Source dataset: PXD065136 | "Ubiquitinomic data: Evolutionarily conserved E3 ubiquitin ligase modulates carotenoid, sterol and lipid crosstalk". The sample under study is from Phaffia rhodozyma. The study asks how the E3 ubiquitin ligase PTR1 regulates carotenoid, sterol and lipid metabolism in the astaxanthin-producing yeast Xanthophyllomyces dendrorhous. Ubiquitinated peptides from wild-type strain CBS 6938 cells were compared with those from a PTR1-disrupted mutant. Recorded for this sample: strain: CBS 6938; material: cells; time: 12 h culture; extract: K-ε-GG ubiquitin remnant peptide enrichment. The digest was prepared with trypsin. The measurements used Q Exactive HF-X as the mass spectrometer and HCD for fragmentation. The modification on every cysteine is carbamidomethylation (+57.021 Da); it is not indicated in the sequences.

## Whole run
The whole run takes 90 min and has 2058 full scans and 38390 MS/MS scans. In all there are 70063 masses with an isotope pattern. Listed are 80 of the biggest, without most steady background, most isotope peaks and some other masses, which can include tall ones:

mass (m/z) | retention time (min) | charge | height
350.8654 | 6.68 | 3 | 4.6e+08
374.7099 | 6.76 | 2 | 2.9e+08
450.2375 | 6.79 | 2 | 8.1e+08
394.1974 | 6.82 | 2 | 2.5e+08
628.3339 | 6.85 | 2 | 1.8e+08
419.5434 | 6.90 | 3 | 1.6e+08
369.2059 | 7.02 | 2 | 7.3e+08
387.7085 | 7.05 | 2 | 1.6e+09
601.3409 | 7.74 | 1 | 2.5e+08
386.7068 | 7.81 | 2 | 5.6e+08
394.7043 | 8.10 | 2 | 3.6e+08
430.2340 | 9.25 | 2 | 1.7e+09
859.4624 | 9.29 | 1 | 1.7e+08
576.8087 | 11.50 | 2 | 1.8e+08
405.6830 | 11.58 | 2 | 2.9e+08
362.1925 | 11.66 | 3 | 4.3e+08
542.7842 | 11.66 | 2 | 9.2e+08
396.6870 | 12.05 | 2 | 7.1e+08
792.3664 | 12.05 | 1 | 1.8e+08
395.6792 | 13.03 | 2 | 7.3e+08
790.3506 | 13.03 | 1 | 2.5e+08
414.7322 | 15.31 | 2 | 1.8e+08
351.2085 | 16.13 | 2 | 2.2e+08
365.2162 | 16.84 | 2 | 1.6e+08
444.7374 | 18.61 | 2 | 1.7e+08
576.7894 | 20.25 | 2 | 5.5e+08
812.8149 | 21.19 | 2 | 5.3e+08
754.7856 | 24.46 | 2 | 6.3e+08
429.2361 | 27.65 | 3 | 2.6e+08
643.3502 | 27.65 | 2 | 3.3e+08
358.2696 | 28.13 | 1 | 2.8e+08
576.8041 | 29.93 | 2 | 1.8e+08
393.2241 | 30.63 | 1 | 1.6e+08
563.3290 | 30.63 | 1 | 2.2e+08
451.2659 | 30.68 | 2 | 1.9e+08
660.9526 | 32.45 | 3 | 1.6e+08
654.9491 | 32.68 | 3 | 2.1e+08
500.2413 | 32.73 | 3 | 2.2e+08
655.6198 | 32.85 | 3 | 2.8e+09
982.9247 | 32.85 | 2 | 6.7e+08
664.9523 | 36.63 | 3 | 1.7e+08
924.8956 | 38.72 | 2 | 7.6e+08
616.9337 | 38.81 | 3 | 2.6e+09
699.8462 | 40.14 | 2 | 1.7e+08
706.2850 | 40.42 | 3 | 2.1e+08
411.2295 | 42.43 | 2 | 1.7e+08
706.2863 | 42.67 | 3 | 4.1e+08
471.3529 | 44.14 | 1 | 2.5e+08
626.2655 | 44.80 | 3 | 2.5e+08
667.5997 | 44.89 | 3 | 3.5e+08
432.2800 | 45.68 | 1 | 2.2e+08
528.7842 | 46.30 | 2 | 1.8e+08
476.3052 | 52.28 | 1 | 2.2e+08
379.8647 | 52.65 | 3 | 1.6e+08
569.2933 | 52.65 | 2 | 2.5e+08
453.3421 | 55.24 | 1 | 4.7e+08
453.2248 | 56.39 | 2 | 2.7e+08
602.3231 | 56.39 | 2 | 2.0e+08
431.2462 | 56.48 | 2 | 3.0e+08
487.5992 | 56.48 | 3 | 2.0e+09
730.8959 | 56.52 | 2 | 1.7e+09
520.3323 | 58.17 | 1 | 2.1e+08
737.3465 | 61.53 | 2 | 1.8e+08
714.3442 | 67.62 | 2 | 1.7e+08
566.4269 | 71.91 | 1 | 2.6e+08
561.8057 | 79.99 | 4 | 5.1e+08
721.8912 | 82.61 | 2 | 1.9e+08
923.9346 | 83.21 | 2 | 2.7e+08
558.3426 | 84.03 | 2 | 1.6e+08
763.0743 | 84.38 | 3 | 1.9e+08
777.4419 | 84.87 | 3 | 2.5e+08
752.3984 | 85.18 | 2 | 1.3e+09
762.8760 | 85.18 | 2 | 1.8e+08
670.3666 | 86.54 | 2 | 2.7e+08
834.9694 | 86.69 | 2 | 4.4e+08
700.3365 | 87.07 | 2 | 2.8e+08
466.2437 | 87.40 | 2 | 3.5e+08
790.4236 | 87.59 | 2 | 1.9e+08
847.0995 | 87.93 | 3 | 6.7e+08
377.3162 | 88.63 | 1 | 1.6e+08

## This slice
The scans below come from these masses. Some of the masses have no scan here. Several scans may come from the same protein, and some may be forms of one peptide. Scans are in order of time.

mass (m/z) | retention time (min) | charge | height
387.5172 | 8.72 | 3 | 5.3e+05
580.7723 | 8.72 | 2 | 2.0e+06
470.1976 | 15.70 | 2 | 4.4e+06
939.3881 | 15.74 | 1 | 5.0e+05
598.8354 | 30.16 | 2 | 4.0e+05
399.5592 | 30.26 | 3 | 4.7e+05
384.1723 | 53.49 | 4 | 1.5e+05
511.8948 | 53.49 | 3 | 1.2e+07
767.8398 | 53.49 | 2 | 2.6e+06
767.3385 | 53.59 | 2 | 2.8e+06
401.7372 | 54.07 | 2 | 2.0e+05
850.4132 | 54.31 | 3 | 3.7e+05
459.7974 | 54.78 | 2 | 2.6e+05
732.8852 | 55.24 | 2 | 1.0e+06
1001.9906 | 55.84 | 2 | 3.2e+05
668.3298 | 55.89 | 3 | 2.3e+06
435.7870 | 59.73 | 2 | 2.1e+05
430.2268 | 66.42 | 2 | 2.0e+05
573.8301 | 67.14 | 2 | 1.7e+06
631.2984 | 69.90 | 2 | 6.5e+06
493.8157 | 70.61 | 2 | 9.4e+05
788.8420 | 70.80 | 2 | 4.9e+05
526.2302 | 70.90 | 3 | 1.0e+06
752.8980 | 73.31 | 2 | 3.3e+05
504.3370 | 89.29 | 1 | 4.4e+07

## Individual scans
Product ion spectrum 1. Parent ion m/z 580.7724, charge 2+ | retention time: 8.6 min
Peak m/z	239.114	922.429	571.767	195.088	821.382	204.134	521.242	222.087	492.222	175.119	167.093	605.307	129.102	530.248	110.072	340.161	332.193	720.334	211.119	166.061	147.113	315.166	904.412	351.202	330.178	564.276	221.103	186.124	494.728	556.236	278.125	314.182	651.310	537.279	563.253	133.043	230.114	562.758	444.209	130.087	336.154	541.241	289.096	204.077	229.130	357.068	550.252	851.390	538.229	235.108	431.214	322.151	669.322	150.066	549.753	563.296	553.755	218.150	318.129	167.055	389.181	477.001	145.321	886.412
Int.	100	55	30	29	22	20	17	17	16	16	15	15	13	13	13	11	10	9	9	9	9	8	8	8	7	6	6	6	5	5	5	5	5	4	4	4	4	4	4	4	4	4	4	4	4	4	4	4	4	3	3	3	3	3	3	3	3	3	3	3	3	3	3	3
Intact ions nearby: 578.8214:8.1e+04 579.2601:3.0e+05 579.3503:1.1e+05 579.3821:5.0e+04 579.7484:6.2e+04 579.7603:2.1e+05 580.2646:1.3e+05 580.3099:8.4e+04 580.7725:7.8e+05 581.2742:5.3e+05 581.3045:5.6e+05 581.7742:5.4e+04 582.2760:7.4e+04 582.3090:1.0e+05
Best hit: THTTDICQGK [confident, 99%]
From: RNA-binding protein (RRM superfamily) (A0A0F7SPT4, Phaffia rhodozyma)
Fragment ions: 110.072 = immonium H | 129.102 = y1-H2O | 130.087 = y1-NH3 | 133.043 = immonium C(cam) | 147.113 = y1 | 186.124 = y2-H2O | 204.134 = y2 | 211.119 = a2 | 221.103 = b2-H2O | 239.114 = b2 | 289.096 = int(CQ) | 314.182 = y3-H2O | 315.166 = y3-NH3 | 318.129 = int(TTD) | 322.151 = b3-H2O | 332.193 = y3 | 340.161 = b3 | 431.214 = int(TTDI) | 492.222 = y4 | 521.242 = y9-H2O^2 | 530.248 = y9^2 | 538.229 = b5-H2O | 556.236 = b5 | 571.767 = p-H2O^2 | 605.307 = y5 | 651.310 = b6-H2O | 669.322 = b6 | 720.334 = y6 | 821.382 = y7 | 904.412 = y8-H2O | 922.429 = y8

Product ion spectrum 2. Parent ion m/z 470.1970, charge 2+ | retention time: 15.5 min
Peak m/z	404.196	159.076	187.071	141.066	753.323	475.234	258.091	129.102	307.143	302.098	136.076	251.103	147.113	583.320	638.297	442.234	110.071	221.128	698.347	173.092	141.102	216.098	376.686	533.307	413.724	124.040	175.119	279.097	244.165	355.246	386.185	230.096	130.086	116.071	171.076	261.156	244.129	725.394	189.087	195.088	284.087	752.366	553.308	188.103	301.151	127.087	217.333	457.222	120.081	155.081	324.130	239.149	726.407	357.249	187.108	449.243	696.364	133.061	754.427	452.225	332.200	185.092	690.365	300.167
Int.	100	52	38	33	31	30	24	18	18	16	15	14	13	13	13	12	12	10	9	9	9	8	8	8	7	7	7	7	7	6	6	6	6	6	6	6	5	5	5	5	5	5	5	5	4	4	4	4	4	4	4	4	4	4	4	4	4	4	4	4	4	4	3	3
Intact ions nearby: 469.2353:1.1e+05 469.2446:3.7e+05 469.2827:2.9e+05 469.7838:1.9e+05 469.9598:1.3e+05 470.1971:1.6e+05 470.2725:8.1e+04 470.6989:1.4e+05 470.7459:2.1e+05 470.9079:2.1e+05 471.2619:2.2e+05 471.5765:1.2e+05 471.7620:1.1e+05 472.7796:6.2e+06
Best hit: GEDYAPCK [confident, 99%]
From: Cytochrome c subunit vib (A0A0F7SPZ3, Phaffia rhodozyma)
Fragment ions: 129.102 = y1-H2O | 130.086 = y1-NH3 | 136.076 = immonium Y | 147.113 = y1 | 159.076 = a2 | 187.071 = b2 | 230.096 = int(PC-CO) | 251.103 = int(DY-CO) | 258.091 = int(PC) | 279.097 = int(DY) | 284.087 = b3-H2O | 302.098 = b3 | 307.143 = y2 | 386.185 = y3-H2O | 404.196 = y3 | 457.222 = y4-H2O | 475.234 = y4 | 638.297 = y5 | 753.323 = y6

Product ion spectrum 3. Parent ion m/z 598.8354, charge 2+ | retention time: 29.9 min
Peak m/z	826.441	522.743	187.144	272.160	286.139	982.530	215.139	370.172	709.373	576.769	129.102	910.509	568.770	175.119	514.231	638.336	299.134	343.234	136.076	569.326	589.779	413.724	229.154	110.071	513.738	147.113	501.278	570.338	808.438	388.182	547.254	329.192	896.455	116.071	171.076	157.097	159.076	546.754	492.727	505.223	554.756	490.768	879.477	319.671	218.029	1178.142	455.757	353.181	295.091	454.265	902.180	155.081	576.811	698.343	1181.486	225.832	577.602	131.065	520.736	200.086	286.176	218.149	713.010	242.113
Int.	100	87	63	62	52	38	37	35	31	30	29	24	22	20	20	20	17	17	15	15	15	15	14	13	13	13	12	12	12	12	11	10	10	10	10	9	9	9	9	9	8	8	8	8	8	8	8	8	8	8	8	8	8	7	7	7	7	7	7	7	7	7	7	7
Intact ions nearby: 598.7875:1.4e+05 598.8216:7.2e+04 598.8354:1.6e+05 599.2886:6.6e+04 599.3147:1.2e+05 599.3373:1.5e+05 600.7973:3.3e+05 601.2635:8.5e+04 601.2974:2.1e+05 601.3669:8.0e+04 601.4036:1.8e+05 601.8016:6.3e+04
Best hit: TLGVPERPEAK [probable, 95%]
From: RNA-binding protein (RRM superfamily) (A0A0F7SPT4, Phaffia rhodozyma)
Fragment ions: 129.102 = y1-H2O | 147.113 = y1 | 187.144 = a2 | 215.139 = b2 | 218.149 = y2 | 272.160 = b3 | 413.724 = y7^2 | 826.441 = y7 | 982.530 = y9

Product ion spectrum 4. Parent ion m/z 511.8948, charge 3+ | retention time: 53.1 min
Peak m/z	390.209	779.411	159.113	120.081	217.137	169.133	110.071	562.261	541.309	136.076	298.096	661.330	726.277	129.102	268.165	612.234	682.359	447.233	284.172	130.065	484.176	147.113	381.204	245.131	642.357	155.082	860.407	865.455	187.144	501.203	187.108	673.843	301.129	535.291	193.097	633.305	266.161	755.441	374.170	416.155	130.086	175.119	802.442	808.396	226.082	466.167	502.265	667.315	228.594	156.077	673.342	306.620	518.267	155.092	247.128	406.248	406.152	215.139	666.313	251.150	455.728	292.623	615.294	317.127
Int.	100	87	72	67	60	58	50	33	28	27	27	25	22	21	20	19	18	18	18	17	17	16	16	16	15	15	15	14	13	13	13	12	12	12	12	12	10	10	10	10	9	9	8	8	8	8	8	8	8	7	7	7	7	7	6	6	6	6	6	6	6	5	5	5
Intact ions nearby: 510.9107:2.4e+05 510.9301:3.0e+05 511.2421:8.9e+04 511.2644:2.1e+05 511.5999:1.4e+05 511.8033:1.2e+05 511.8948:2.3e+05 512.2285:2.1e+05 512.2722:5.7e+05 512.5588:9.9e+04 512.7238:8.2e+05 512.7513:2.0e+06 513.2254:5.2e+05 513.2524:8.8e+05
Best hit: HCWQNFVDYHK [confident, 99%]
From: Cytochrome c subunit vib (A0A0F7SPZ3, Phaffia rhodozyma)
Fragment ions: 110.071 = immonium H | 120.081 = immonium F | 129.102 = y1-H2O | 130.086 = y1-NH3 | 136.076 = immonium Y | 147.113 = y1 | 266.161 = y2-H2O | 284.172 = y2 | 298.096 = b2 | 306.620 = b4^2 | 416.155 = int(DYH) | 447.233 = y3 | 466.167 = b3-H2O | 484.176 = b3 | 562.261 = y4 | 612.234 = b4 | 661.330 = y5 | 726.277 = b5 | 808.396 = y6
Likely also present: LMPFEKMK (2+, m/z 512.27): 245.131 = b2 | 406.248 = y3 | 535.291 = y4 | 682.359 = y5 | 779.411 = y6

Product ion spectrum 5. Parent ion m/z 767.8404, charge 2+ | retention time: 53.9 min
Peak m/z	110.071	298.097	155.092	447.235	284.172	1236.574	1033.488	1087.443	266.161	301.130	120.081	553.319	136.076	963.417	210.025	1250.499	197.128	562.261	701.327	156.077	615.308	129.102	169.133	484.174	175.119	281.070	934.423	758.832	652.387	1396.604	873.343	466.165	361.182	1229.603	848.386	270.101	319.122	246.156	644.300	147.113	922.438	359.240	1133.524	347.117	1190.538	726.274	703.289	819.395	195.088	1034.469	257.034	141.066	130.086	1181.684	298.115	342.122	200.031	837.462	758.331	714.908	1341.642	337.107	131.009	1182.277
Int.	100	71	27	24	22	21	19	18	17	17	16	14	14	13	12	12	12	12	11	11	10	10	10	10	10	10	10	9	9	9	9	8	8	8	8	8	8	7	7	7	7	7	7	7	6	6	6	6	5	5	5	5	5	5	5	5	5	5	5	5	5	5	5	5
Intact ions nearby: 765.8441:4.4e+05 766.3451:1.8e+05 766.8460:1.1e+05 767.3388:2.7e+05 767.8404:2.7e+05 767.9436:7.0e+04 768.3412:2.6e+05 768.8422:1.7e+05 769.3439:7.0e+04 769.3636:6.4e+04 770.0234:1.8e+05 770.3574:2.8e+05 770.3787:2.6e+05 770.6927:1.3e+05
Best hit: HCWQNFVDYHK picked at isotope +1 [confident, 99%]
From: Cytochrome c subunit vib (A0A0F7SPZ3, Phaffia rhodozyma)
Fragment ions: 110.071 = immonium H | 120.081 = immonium F | 129.102 = y1-H2O | 130.086 = y1-NH3 | 136.076 = immonium Y | 147.113 = y1 | 266.161 = y2-H2O | 270.101 = a2 | 284.172 = y2 | 298.097 = b2 | 301.130 = int(YH) | 319.122 = int(CW-CO) | 347.117 = int(CW) | 447.235 = y3 | 466.165 = b3-H2O | 484.174 = b3 | 562.261 = y4 | 644.300 = y5-NH3 | 726.274 = b5 | 758.331 = p-H2O^2 | 758.832 = p-H2O^2+i | 873.343 = b6 | 922.438 = y7 | 1087.443 = b8 | 1236.574 = y9 | 1250.499 = b9 | 1396.604 = y10

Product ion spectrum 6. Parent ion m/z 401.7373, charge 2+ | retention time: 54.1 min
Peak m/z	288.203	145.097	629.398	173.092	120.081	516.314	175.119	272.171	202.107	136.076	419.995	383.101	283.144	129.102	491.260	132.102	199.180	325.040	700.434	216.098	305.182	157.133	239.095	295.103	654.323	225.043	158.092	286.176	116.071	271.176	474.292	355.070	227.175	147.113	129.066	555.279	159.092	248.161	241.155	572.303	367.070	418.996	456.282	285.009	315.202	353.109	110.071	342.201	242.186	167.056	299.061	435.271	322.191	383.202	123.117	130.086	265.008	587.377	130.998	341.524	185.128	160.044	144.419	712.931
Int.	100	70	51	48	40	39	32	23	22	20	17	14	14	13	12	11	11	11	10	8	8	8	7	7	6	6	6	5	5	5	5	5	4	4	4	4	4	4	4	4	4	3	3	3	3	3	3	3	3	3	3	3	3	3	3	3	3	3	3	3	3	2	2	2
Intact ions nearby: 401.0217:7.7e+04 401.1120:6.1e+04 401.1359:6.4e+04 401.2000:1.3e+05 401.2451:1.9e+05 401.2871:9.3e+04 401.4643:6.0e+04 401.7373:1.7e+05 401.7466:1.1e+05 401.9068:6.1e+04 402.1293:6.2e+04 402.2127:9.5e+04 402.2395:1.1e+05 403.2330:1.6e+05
Best hit: TNLKDVL [possible, 45%]
From: Predicted methyltransferase (A0A0F7STX1, Phaffia rhodozyma), if the peptide is right
Fragment ions: 132.102 = y1 | 216.098 = b2 | 456.282 = y4-H2O | 474.292 = y4 | 555.279 = b5-NH3 | 572.303 = b5 | 587.377 = y5
Likely also present: TAIIDLR (2+, m/z 401.25): 173.092 = b2 | 175.119 = y1 | 286.176 = b3 | 288.203 = y2 | 516.314 = y4 | 629.398 = y5 | 700.434 = y6

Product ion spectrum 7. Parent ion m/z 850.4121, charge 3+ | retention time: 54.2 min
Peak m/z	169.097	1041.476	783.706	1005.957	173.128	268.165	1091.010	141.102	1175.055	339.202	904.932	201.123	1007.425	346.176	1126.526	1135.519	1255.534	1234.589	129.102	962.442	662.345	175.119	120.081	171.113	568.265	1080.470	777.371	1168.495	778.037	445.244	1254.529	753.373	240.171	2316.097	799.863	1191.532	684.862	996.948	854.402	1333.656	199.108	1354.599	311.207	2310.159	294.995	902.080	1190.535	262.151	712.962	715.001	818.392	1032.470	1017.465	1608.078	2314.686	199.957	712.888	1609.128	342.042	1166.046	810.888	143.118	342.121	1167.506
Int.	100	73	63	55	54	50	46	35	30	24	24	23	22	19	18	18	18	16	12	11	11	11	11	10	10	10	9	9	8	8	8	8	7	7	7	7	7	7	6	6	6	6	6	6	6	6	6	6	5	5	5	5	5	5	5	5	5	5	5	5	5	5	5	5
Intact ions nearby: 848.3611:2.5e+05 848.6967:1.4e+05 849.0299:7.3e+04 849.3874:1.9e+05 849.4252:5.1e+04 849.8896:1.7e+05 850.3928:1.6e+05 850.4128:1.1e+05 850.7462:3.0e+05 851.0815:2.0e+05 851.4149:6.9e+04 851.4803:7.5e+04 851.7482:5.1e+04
Best hit: TVPAVASDTSDATVVKDDDETAVSR [confident, 99%]
From: RNA-binding protein (RRM superfamily) (A0A0F7SPT4, Phaffia rhodozyma)
Fragment ions: 141.102 = int(PA-CO) | 143.118 = int(AV-CO) | 169.097 = int(PA) | 171.113 = int(AV) | 173.128 = a2 | 175.119 = y1 | 201.123 = b2 | 262.151 = y2 | 268.165 = int(VPA) | 339.202 = int(PAVA) | 568.265 = y10^2 | 662.345 = y6 | 753.373 = y14^2 | 777.371 = y7 | 783.706 = y23^3 | 810.888 = y15^2 | 854.402 = y16^2 | 904.932 = y17^2 | 962.442 = y18^2 | 996.948 = y19-H2O^2 | 1005.957 = y19^2 | 1007.425 = y9 | 1032.470 = y20-H2O^2 | 1041.476 = y20^2 | 1091.010 = y21^2 | 1126.526 = y22^2 | 1135.519 = y10 | 1166.046 = y23-H2O^2 | 1175.055 = y23^2 | 1234.589 = y11 | 1333.656 = y12

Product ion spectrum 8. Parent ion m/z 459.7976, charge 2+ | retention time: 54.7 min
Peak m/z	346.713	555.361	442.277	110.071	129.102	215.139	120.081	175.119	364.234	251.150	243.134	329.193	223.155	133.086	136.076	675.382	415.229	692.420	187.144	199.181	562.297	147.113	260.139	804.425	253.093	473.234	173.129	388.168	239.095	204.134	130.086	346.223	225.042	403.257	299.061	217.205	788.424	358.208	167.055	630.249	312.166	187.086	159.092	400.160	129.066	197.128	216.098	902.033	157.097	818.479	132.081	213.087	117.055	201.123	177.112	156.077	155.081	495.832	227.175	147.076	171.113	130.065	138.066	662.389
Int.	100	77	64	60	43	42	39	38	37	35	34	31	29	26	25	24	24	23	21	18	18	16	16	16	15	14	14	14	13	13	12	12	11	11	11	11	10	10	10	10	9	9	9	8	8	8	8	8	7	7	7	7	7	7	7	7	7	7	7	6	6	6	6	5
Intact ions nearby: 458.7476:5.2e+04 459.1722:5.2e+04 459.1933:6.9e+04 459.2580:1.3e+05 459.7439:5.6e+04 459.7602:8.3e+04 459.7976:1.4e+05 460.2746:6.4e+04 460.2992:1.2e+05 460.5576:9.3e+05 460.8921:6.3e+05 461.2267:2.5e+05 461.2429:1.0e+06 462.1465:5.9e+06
Best hit: LLHILPGR [confident, 99%]
From: RNA-binding protein (RRM superfamily) (A0A0F7SPT4, Phaffia rhodozyma)
Fragment ions: 110.071 = immonium H | 155.081 = int(PG) | 175.119 = y1 | 199.181 = a2 | 223.155 = int(LH-CO) | 227.175 = b2 | 251.150 = int(LH) | 312.166 = y3-NH3 | 329.193 = y3 | 346.223 = b3-H2O | 346.713 = y6^2 | 364.234 = b3 | 403.257 = y7^2 | 442.277 = y4 | 555.361 = y5 | 692.420 = y6
Likely also present: IEIFGPNK (2+, m/z 459.26): 147.113 = y1 | 243.134 = b2 | 358.208 = y3 | 415.229 = y4 | 562.297 = y5 | 675.382 = y6 | 804.425 = y7

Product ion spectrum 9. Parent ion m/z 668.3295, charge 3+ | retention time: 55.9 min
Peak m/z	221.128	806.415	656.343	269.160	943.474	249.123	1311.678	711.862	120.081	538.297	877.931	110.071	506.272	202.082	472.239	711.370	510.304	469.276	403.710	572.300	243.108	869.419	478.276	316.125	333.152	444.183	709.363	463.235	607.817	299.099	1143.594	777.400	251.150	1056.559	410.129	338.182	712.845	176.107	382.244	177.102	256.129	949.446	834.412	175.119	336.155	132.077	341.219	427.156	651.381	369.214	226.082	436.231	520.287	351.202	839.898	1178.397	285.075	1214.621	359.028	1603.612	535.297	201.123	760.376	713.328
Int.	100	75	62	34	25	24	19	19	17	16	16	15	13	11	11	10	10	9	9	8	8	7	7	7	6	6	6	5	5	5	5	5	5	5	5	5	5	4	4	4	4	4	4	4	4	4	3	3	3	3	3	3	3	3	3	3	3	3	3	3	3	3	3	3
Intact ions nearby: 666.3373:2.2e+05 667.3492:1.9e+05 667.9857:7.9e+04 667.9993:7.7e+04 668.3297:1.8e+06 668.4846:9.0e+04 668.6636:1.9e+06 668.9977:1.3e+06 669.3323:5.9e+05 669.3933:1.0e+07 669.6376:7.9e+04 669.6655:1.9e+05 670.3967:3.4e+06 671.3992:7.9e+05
Best hit: TFSNNQPASIHPSSVNFR [confident, 99%]
From: RNA helicase (A0A0F7SUX6, Phaffia rhodozyma)
Fragment ions: 110.071 = immonium H | 120.081 = immonium F | 175.119 = y1 | 201.123 = int(SI) | 202.082 = int(SN) | 221.128 = a2 | 243.108 = int(NQ) | 249.123 = b2 | 251.150 = int(IH) | 256.129 = int(PAS) | 316.125 = int(SNN) | 336.155 = b3 | 338.182 = int(SIH) | 369.214 = int(PASI) | 403.710 = y7^2 | 436.231 = y3 | 444.183 = int(SNNQ) | 463.235 = y8-H2O^2 | 472.239 = y8^2 | 506.272 = int(PASIH) | 535.297 = y4 | 572.300 = y10^2 | 607.817 = y11^2 | 656.343 = y12^2 | 709.363 = y6 | 711.370 = y13-H2O^2 | 711.862 = y13-NH3^2 | 777.400 = y14^2 | 806.415 = y7 | 834.412 = y15^2 | 869.419 = y16-NH3^2 | 877.931 = y16^2 | 943.474 = y8 | 1056.559 = y9 | 1143.594 = y10 | 1214.621 = y11 | 1311.678 = y12

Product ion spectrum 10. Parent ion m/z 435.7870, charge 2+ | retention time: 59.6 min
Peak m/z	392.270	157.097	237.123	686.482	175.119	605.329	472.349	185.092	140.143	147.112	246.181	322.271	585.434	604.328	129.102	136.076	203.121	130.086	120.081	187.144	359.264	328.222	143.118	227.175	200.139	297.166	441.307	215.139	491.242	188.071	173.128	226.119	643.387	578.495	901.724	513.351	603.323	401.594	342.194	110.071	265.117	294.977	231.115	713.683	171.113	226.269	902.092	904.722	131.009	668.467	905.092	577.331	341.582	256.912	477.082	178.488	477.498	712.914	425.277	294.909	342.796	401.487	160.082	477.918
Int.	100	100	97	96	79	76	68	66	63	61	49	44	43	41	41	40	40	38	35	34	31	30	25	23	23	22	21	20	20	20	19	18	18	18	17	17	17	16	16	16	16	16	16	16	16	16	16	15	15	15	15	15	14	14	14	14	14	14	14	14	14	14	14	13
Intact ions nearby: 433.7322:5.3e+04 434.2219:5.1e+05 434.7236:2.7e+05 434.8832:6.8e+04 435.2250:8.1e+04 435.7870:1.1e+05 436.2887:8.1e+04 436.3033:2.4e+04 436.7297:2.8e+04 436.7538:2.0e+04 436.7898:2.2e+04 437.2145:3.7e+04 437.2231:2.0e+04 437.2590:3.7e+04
Best hit: SPTILLVK [confident, 99%]
From: RNA-binding protein (RRM superfamily) (A0A0F7SPT4, Phaffia rhodozyma)
Fragment ions: 129.102 = y1-H2O | 130.086 = y1-NH3 | 147.112 = y1 | 157.097 = a2 | 185.092 = b2 | 246.181 = y2 | 328.222 = int(TIL) | 359.264 = y3 | 392.270 = y7^2 | 425.277 = int(PTIL) | 441.307 = int(TILL) | 472.349 = y4 | 585.434 = y5 | 668.467 = y6-H2O | 686.482 = y6

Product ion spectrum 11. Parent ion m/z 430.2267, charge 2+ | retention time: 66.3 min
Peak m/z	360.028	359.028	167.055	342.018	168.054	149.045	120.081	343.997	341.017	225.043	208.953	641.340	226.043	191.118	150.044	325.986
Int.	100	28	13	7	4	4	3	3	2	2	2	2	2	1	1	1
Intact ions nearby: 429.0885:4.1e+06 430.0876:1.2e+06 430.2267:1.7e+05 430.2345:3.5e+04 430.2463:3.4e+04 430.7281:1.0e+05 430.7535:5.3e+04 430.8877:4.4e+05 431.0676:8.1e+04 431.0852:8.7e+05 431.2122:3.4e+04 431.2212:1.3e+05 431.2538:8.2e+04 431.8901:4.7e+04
Best hit: FAFVGYR [possible, 60%]
From: RNA-binding protein (RRM superfamily) (A0A0F7SPT4, Phaffia rhodozyma), if the peptide is right
Fragment ions: 120.081 = immonium F | 191.118 = a2 | 641.340 = y5

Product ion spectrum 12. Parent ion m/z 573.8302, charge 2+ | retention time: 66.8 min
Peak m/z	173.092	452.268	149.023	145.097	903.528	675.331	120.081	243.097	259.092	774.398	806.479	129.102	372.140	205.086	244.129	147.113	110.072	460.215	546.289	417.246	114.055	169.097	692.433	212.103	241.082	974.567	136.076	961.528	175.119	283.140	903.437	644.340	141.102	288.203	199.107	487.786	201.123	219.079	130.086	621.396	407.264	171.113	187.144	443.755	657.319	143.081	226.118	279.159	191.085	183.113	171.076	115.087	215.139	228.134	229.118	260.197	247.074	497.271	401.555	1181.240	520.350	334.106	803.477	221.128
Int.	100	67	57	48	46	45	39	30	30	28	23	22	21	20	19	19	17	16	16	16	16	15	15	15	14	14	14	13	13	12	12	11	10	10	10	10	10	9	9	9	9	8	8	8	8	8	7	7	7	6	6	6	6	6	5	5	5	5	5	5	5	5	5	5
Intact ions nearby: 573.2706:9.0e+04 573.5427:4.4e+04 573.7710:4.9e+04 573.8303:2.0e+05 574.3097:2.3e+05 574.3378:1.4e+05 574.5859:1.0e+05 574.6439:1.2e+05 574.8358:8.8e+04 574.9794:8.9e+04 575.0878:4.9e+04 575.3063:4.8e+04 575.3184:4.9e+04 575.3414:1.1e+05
Best hit: TAAPNATLFIK [confident, 99%]
From: RNA-binding protein (RRM superfamily) (A0A0F7SPT4, Phaffia rhodozyma)
Fragment ions: 115.087 = int(AA-CO) | 120.081 = immonium F | 129.102 = y1-H2O | 130.086 = y1-NH3 | 141.102 = int(AP-CO) | 143.081 = int(AA) | 145.097 = a2 | 147.113 = y1 | 169.097 = int(AP) | 173.092 = b2 | 187.144 = int(TL-CO) | 212.103 = int(PN) | 215.139 = int(TL) | 226.118 = b3-H2O | 244.129 = b3 | 260.197 = y2 | 283.140 = int(APN) | 407.264 = y3 | 443.755 = y8-NH3^2 | 452.268 = y8^2 | 487.786 = y9^2 | 497.271 = int(PNATL) | 520.350 = y4 | 621.396 = y5 | 644.340 = int(PNATLF) | 692.433 = y6 | 806.479 = y7 | 903.528 = y8 | 974.567 = y9

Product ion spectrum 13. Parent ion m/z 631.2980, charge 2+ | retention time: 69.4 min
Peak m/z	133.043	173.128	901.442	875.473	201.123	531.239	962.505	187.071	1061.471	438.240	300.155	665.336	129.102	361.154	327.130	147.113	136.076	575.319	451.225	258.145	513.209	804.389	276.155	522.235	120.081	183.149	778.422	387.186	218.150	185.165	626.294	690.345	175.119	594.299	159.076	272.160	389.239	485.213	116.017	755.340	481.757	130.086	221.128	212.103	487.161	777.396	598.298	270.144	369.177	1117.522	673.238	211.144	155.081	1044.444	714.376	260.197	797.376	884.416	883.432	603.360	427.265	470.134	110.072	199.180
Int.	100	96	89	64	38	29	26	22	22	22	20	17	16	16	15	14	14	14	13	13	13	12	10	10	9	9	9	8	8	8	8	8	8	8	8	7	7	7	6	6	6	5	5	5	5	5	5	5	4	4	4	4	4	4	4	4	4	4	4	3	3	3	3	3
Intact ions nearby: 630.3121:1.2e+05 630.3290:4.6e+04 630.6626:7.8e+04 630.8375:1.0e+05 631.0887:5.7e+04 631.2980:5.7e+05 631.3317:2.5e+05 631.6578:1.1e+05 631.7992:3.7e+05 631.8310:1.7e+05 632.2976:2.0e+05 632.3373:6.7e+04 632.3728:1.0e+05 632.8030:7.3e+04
Best hit: SLCPNDWIEK [confident, 99%]
From: Cytochrome c subunit vib (A0A0F7SPZ3, Phaffia rhodozyma)
Fragment ions: 129.102 = y1-H2O | 130.086 = y1-NH3 | 133.043 = immonium C(cam) | 147.113 = y1 | 173.128 = a2 | 201.123 = b2 | 212.103 = int(PN) | 258.145 = y2-H2O | 276.155 = y2 | 327.130 = int(PND) | 361.154 = b3 | 389.239 = y3 | 451.225 = y7^2 | 487.161 = int(CPND) | 513.209 = int(PNDW) | 522.235 = y8-H2O^2 | 531.239 = y8^2 | 575.319 = y4 | 626.294 = int(PNDWI) | 690.345 = y5 | 755.340 = int(PNDWIE) | 804.389 = y6 | 883.432 = y7-H2O | 884.416 = y7-NH3 | 901.442 = y7 | 1044.444 = y8-NH3 | 1061.471 = y8
Likely also present: DALSPLANAYAR (2+, m/z 631.33): 175.119 = y1 | 187.071 = b2 | 300.155 = b3 | 387.186 = b4 | 594.299 = y5 | 665.336 = y6 | 778.422 = y7 | 875.473 = y8 | 962.505 = y9

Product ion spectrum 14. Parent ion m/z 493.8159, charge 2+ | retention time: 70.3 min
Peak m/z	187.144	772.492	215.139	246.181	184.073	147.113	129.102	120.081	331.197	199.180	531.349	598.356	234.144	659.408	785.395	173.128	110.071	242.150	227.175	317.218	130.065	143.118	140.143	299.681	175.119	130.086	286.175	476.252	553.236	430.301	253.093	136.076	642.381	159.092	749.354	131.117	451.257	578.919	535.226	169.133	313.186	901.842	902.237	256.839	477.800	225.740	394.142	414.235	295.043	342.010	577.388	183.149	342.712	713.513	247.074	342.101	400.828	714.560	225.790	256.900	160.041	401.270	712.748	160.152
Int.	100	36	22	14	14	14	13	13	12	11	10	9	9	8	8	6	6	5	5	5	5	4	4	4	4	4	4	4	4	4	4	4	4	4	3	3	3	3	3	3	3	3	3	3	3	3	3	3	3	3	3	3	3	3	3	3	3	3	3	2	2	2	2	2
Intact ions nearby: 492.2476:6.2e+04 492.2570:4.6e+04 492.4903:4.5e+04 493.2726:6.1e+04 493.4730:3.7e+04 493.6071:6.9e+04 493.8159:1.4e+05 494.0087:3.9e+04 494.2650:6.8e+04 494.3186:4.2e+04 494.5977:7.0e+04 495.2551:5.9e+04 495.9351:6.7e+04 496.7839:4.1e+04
Best hit: TILQTLAVK [confident, 99%]
From: RNA helicase (A0A0F7SUX6, Phaffia rhodozyma)
Fragment ions: 129.102 = y1-H2O | 130.086 = y1-NH3 | 147.113 = y1 | 187.144 = a2 | 199.180 = int(IL-CO) | 215.139 = b2 | 227.175 = int(IL) | 242.150 = int(LQ) | 246.181 = y2 | 286.175 = int(TLA) | 317.218 = y3 | 414.235 = int(QTLA) | 430.301 = y4 | 531.349 = y5 | 642.381 = y6-NH3 | 659.408 = y6 | 772.492 = y7

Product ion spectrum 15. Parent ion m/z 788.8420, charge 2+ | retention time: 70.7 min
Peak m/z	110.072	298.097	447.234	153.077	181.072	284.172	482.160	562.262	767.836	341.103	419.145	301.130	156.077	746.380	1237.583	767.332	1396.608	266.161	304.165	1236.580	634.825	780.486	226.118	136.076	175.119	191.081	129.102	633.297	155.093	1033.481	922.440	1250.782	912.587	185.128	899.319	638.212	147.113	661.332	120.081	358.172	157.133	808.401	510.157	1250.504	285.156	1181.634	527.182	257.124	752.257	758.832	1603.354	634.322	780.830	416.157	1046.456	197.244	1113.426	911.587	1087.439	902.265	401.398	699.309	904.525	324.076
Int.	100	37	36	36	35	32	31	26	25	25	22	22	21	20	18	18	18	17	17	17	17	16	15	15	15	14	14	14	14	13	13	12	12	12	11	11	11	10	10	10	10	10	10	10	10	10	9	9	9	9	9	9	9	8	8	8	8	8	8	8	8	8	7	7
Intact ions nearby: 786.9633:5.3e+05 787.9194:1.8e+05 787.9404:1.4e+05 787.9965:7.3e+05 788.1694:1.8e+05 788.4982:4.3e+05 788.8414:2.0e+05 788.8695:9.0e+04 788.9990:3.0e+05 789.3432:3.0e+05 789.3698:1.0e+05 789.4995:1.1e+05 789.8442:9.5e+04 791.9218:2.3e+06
Compared with scan 4, the neutral mass is about 43.01 Da heavier. Shared peaks include that scan's y1, y2, y3, y4, y5 and y6. Shifted by that mass: scan 4's b2 to 341.103, b3 to 527.182.
Best hit: [+43.0058]-HCWQNFVDYHK [probable, 90%]
From: Cytochrome c subunit vib (A0A0F7SPZ3, Phaffia rhodozyma)
Fragment ions: 110.072 = immonium H | 120.081 = immonium F | 129.102 = y1-H2O | 136.076 = immonium Y | 147.113 = y1 | 153.077 = a1 | 181.072 = b1 | 266.161 = y2-H2O | 284.172 = y2 | 301.130 = int(YH) | 341.103 = b2 | 416.157 = int(DYH) | 447.234 = y3 | 527.182 = b3 | 562.262 = y4 | 638.212 = b4-NH3 | 661.332 = y5 | 752.257 = b5-NH3 | 808.401 = y6 | 899.319 = b6-NH3 | 922.440 = y7 | 1033.481 = y8-NH3 | 1113.426 = b8-NH3 | 1236.580 = y9 | 1237.583 = y9+i | 1396.608 = y10

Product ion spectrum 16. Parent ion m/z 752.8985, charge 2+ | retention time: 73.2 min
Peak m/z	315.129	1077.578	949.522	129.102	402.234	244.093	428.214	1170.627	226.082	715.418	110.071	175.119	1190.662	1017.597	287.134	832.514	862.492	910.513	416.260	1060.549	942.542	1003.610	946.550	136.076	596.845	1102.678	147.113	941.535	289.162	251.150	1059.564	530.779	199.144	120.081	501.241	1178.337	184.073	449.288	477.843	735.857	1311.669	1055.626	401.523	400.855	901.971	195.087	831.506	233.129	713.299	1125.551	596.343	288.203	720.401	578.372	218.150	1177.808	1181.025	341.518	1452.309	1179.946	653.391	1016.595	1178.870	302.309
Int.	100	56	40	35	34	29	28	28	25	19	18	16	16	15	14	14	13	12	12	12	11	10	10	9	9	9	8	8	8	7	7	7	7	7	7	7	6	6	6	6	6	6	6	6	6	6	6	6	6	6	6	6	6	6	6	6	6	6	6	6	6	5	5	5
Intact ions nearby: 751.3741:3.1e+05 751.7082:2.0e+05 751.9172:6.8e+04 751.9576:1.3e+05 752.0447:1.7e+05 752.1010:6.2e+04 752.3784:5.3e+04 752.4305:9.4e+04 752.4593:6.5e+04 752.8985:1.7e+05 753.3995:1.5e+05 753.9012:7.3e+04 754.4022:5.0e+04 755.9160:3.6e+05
Best hit: [+42.0106]-SNAIQSFGK[+114.0429]GALR [confident, 99%]
From: Equilibrative nucleoside transporter protein (A0A0F7SLI9, Phaffia rhodozyma)
Fragment ions: 120.081 = immonium F | 175.119 = y1 | 226.082 = b2-H2O | 244.093 = b2 | 287.134 = a3 | 288.203 = y2 | 315.129 = b3 | 416.260 = y4 | 428.214 = b4 | 530.779 = y9-NH3^2 | 715.418 = y6 | 862.492 = y7 | 949.522 = y8 | 1059.564 = y9-H2O | 1060.549 = y9-NH3 | 1077.578 = y9 | 1190.662 = y10

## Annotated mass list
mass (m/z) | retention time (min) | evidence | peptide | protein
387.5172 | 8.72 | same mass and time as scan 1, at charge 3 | THTTDICQGK | RNA-binding protein (RRM superfamily) (A0A0F7SPT4)
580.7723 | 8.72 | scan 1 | THTTDICQGK | RNA-binding protein (RRM superfamily) (A0A0F7SPT4)
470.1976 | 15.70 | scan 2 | GEDYAPCK | Cytochrome c subunit vib (A0A0F7SPZ3)
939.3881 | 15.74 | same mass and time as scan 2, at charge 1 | GEDYAPCK | Cytochrome c subunit vib (A0A0F7SPZ3)
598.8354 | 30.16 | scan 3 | TLGVPERPEAK | RNA-binding protein (RRM superfamily) (A0A0F7SPT4)
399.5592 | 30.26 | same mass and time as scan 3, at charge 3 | TLGVPERPEAK | RNA-binding protein (RRM superfamily) (A0A0F7SPT4)
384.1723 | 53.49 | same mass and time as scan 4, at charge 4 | HCWQNFVDYHK | Cytochrome c subunit vib (A0A0F7SPZ3)
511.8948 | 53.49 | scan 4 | HCWQNFVDYHK | Cytochrome c subunit vib (A0A0F7SPZ3)
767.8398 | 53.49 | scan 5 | HCWQNFVDYHK picked at isotope +1 | Cytochrome c subunit vib (A0A0F7SPZ3)
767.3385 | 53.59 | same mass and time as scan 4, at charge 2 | HCWQNFVDYHK | Cytochrome c subunit vib (A0A0F7SPZ3)
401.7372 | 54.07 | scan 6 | TNLKDVL (only a guess) | Predicted methyltransferase (A0A0F7STX1), if the peptide is right
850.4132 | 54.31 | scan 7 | TVPAVASDTSDATVVKDDDETAVSR | RNA-binding protein (RRM superfamily) (A0A0F7SPT4)
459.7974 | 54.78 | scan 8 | LLHILPGR | RNA-binding protein (RRM superfamily) (A0A0F7SPT4)
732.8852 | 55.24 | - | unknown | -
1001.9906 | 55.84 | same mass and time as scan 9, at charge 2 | TFSNNQPASIHPSSVNFR | RNA helicase (A0A0F7SUX6)
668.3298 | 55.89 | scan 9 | TFSNNQPASIHPSSVNFR | RNA helicase (A0A0F7SUX6)
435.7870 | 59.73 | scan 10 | SPTILLVK | RNA-binding protein (RRM superfamily) (A0A0F7SPT4)
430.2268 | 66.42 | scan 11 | FAFVGYR (uncertain) | RNA-binding protein (RRM superfamily) (A0A0F7SPT4), if the peptide is right
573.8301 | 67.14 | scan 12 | TAAPNATLFIK | RNA-binding protein (RRM superfamily) (A0A0F7SPT4)
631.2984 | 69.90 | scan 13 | SLCPNDWIEK | Cytochrome c subunit vib (A0A0F7SPZ3)
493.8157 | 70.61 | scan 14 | TILQTLAVK | RNA helicase (A0A0F7SUX6)
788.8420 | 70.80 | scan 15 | [+43.0058]-HCWQNFVDYHK | Cytochrome c subunit vib (A0A0F7SPZ3)
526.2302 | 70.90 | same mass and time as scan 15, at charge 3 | [+43.0058]-HCWQNFVDYHK | Cytochrome c subunit vib (A0A0F7SPZ3)
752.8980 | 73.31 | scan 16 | [+42.0106]-SNAIQSFGK[+114.0429]GALR | Equilibrative nucleoside transporter protein (A0A0F7SLI9)
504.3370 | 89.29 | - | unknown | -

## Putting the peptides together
- Scans 1, 3, 7, 8, 10 and 12: 6 peptides of RNA-binding protein (RRM superfamily) (A0A0F7SPT4, Phaffia rhodozyma). These scans cover residues 126-136, 214-223, 723-730, 834-841 and 919-954 of its 1170 residues. Scan 11 may belong here too.
- Scans 2, 4, 5, 13 and 15: 3 peptides of Cytochrome c subunit vib (A0A0F7SPZ3, Phaffia rhodozyma). These scans cover residues 534-544, 550-557 and 565-574 of its 590 residues.
- Scans 9 and 14: 2 peptides of RNA helicase (A0A0F7SUX6, Phaffia rhodozyma). These scans cover residues 501-509 and 1380-1397 of its 1515 residues.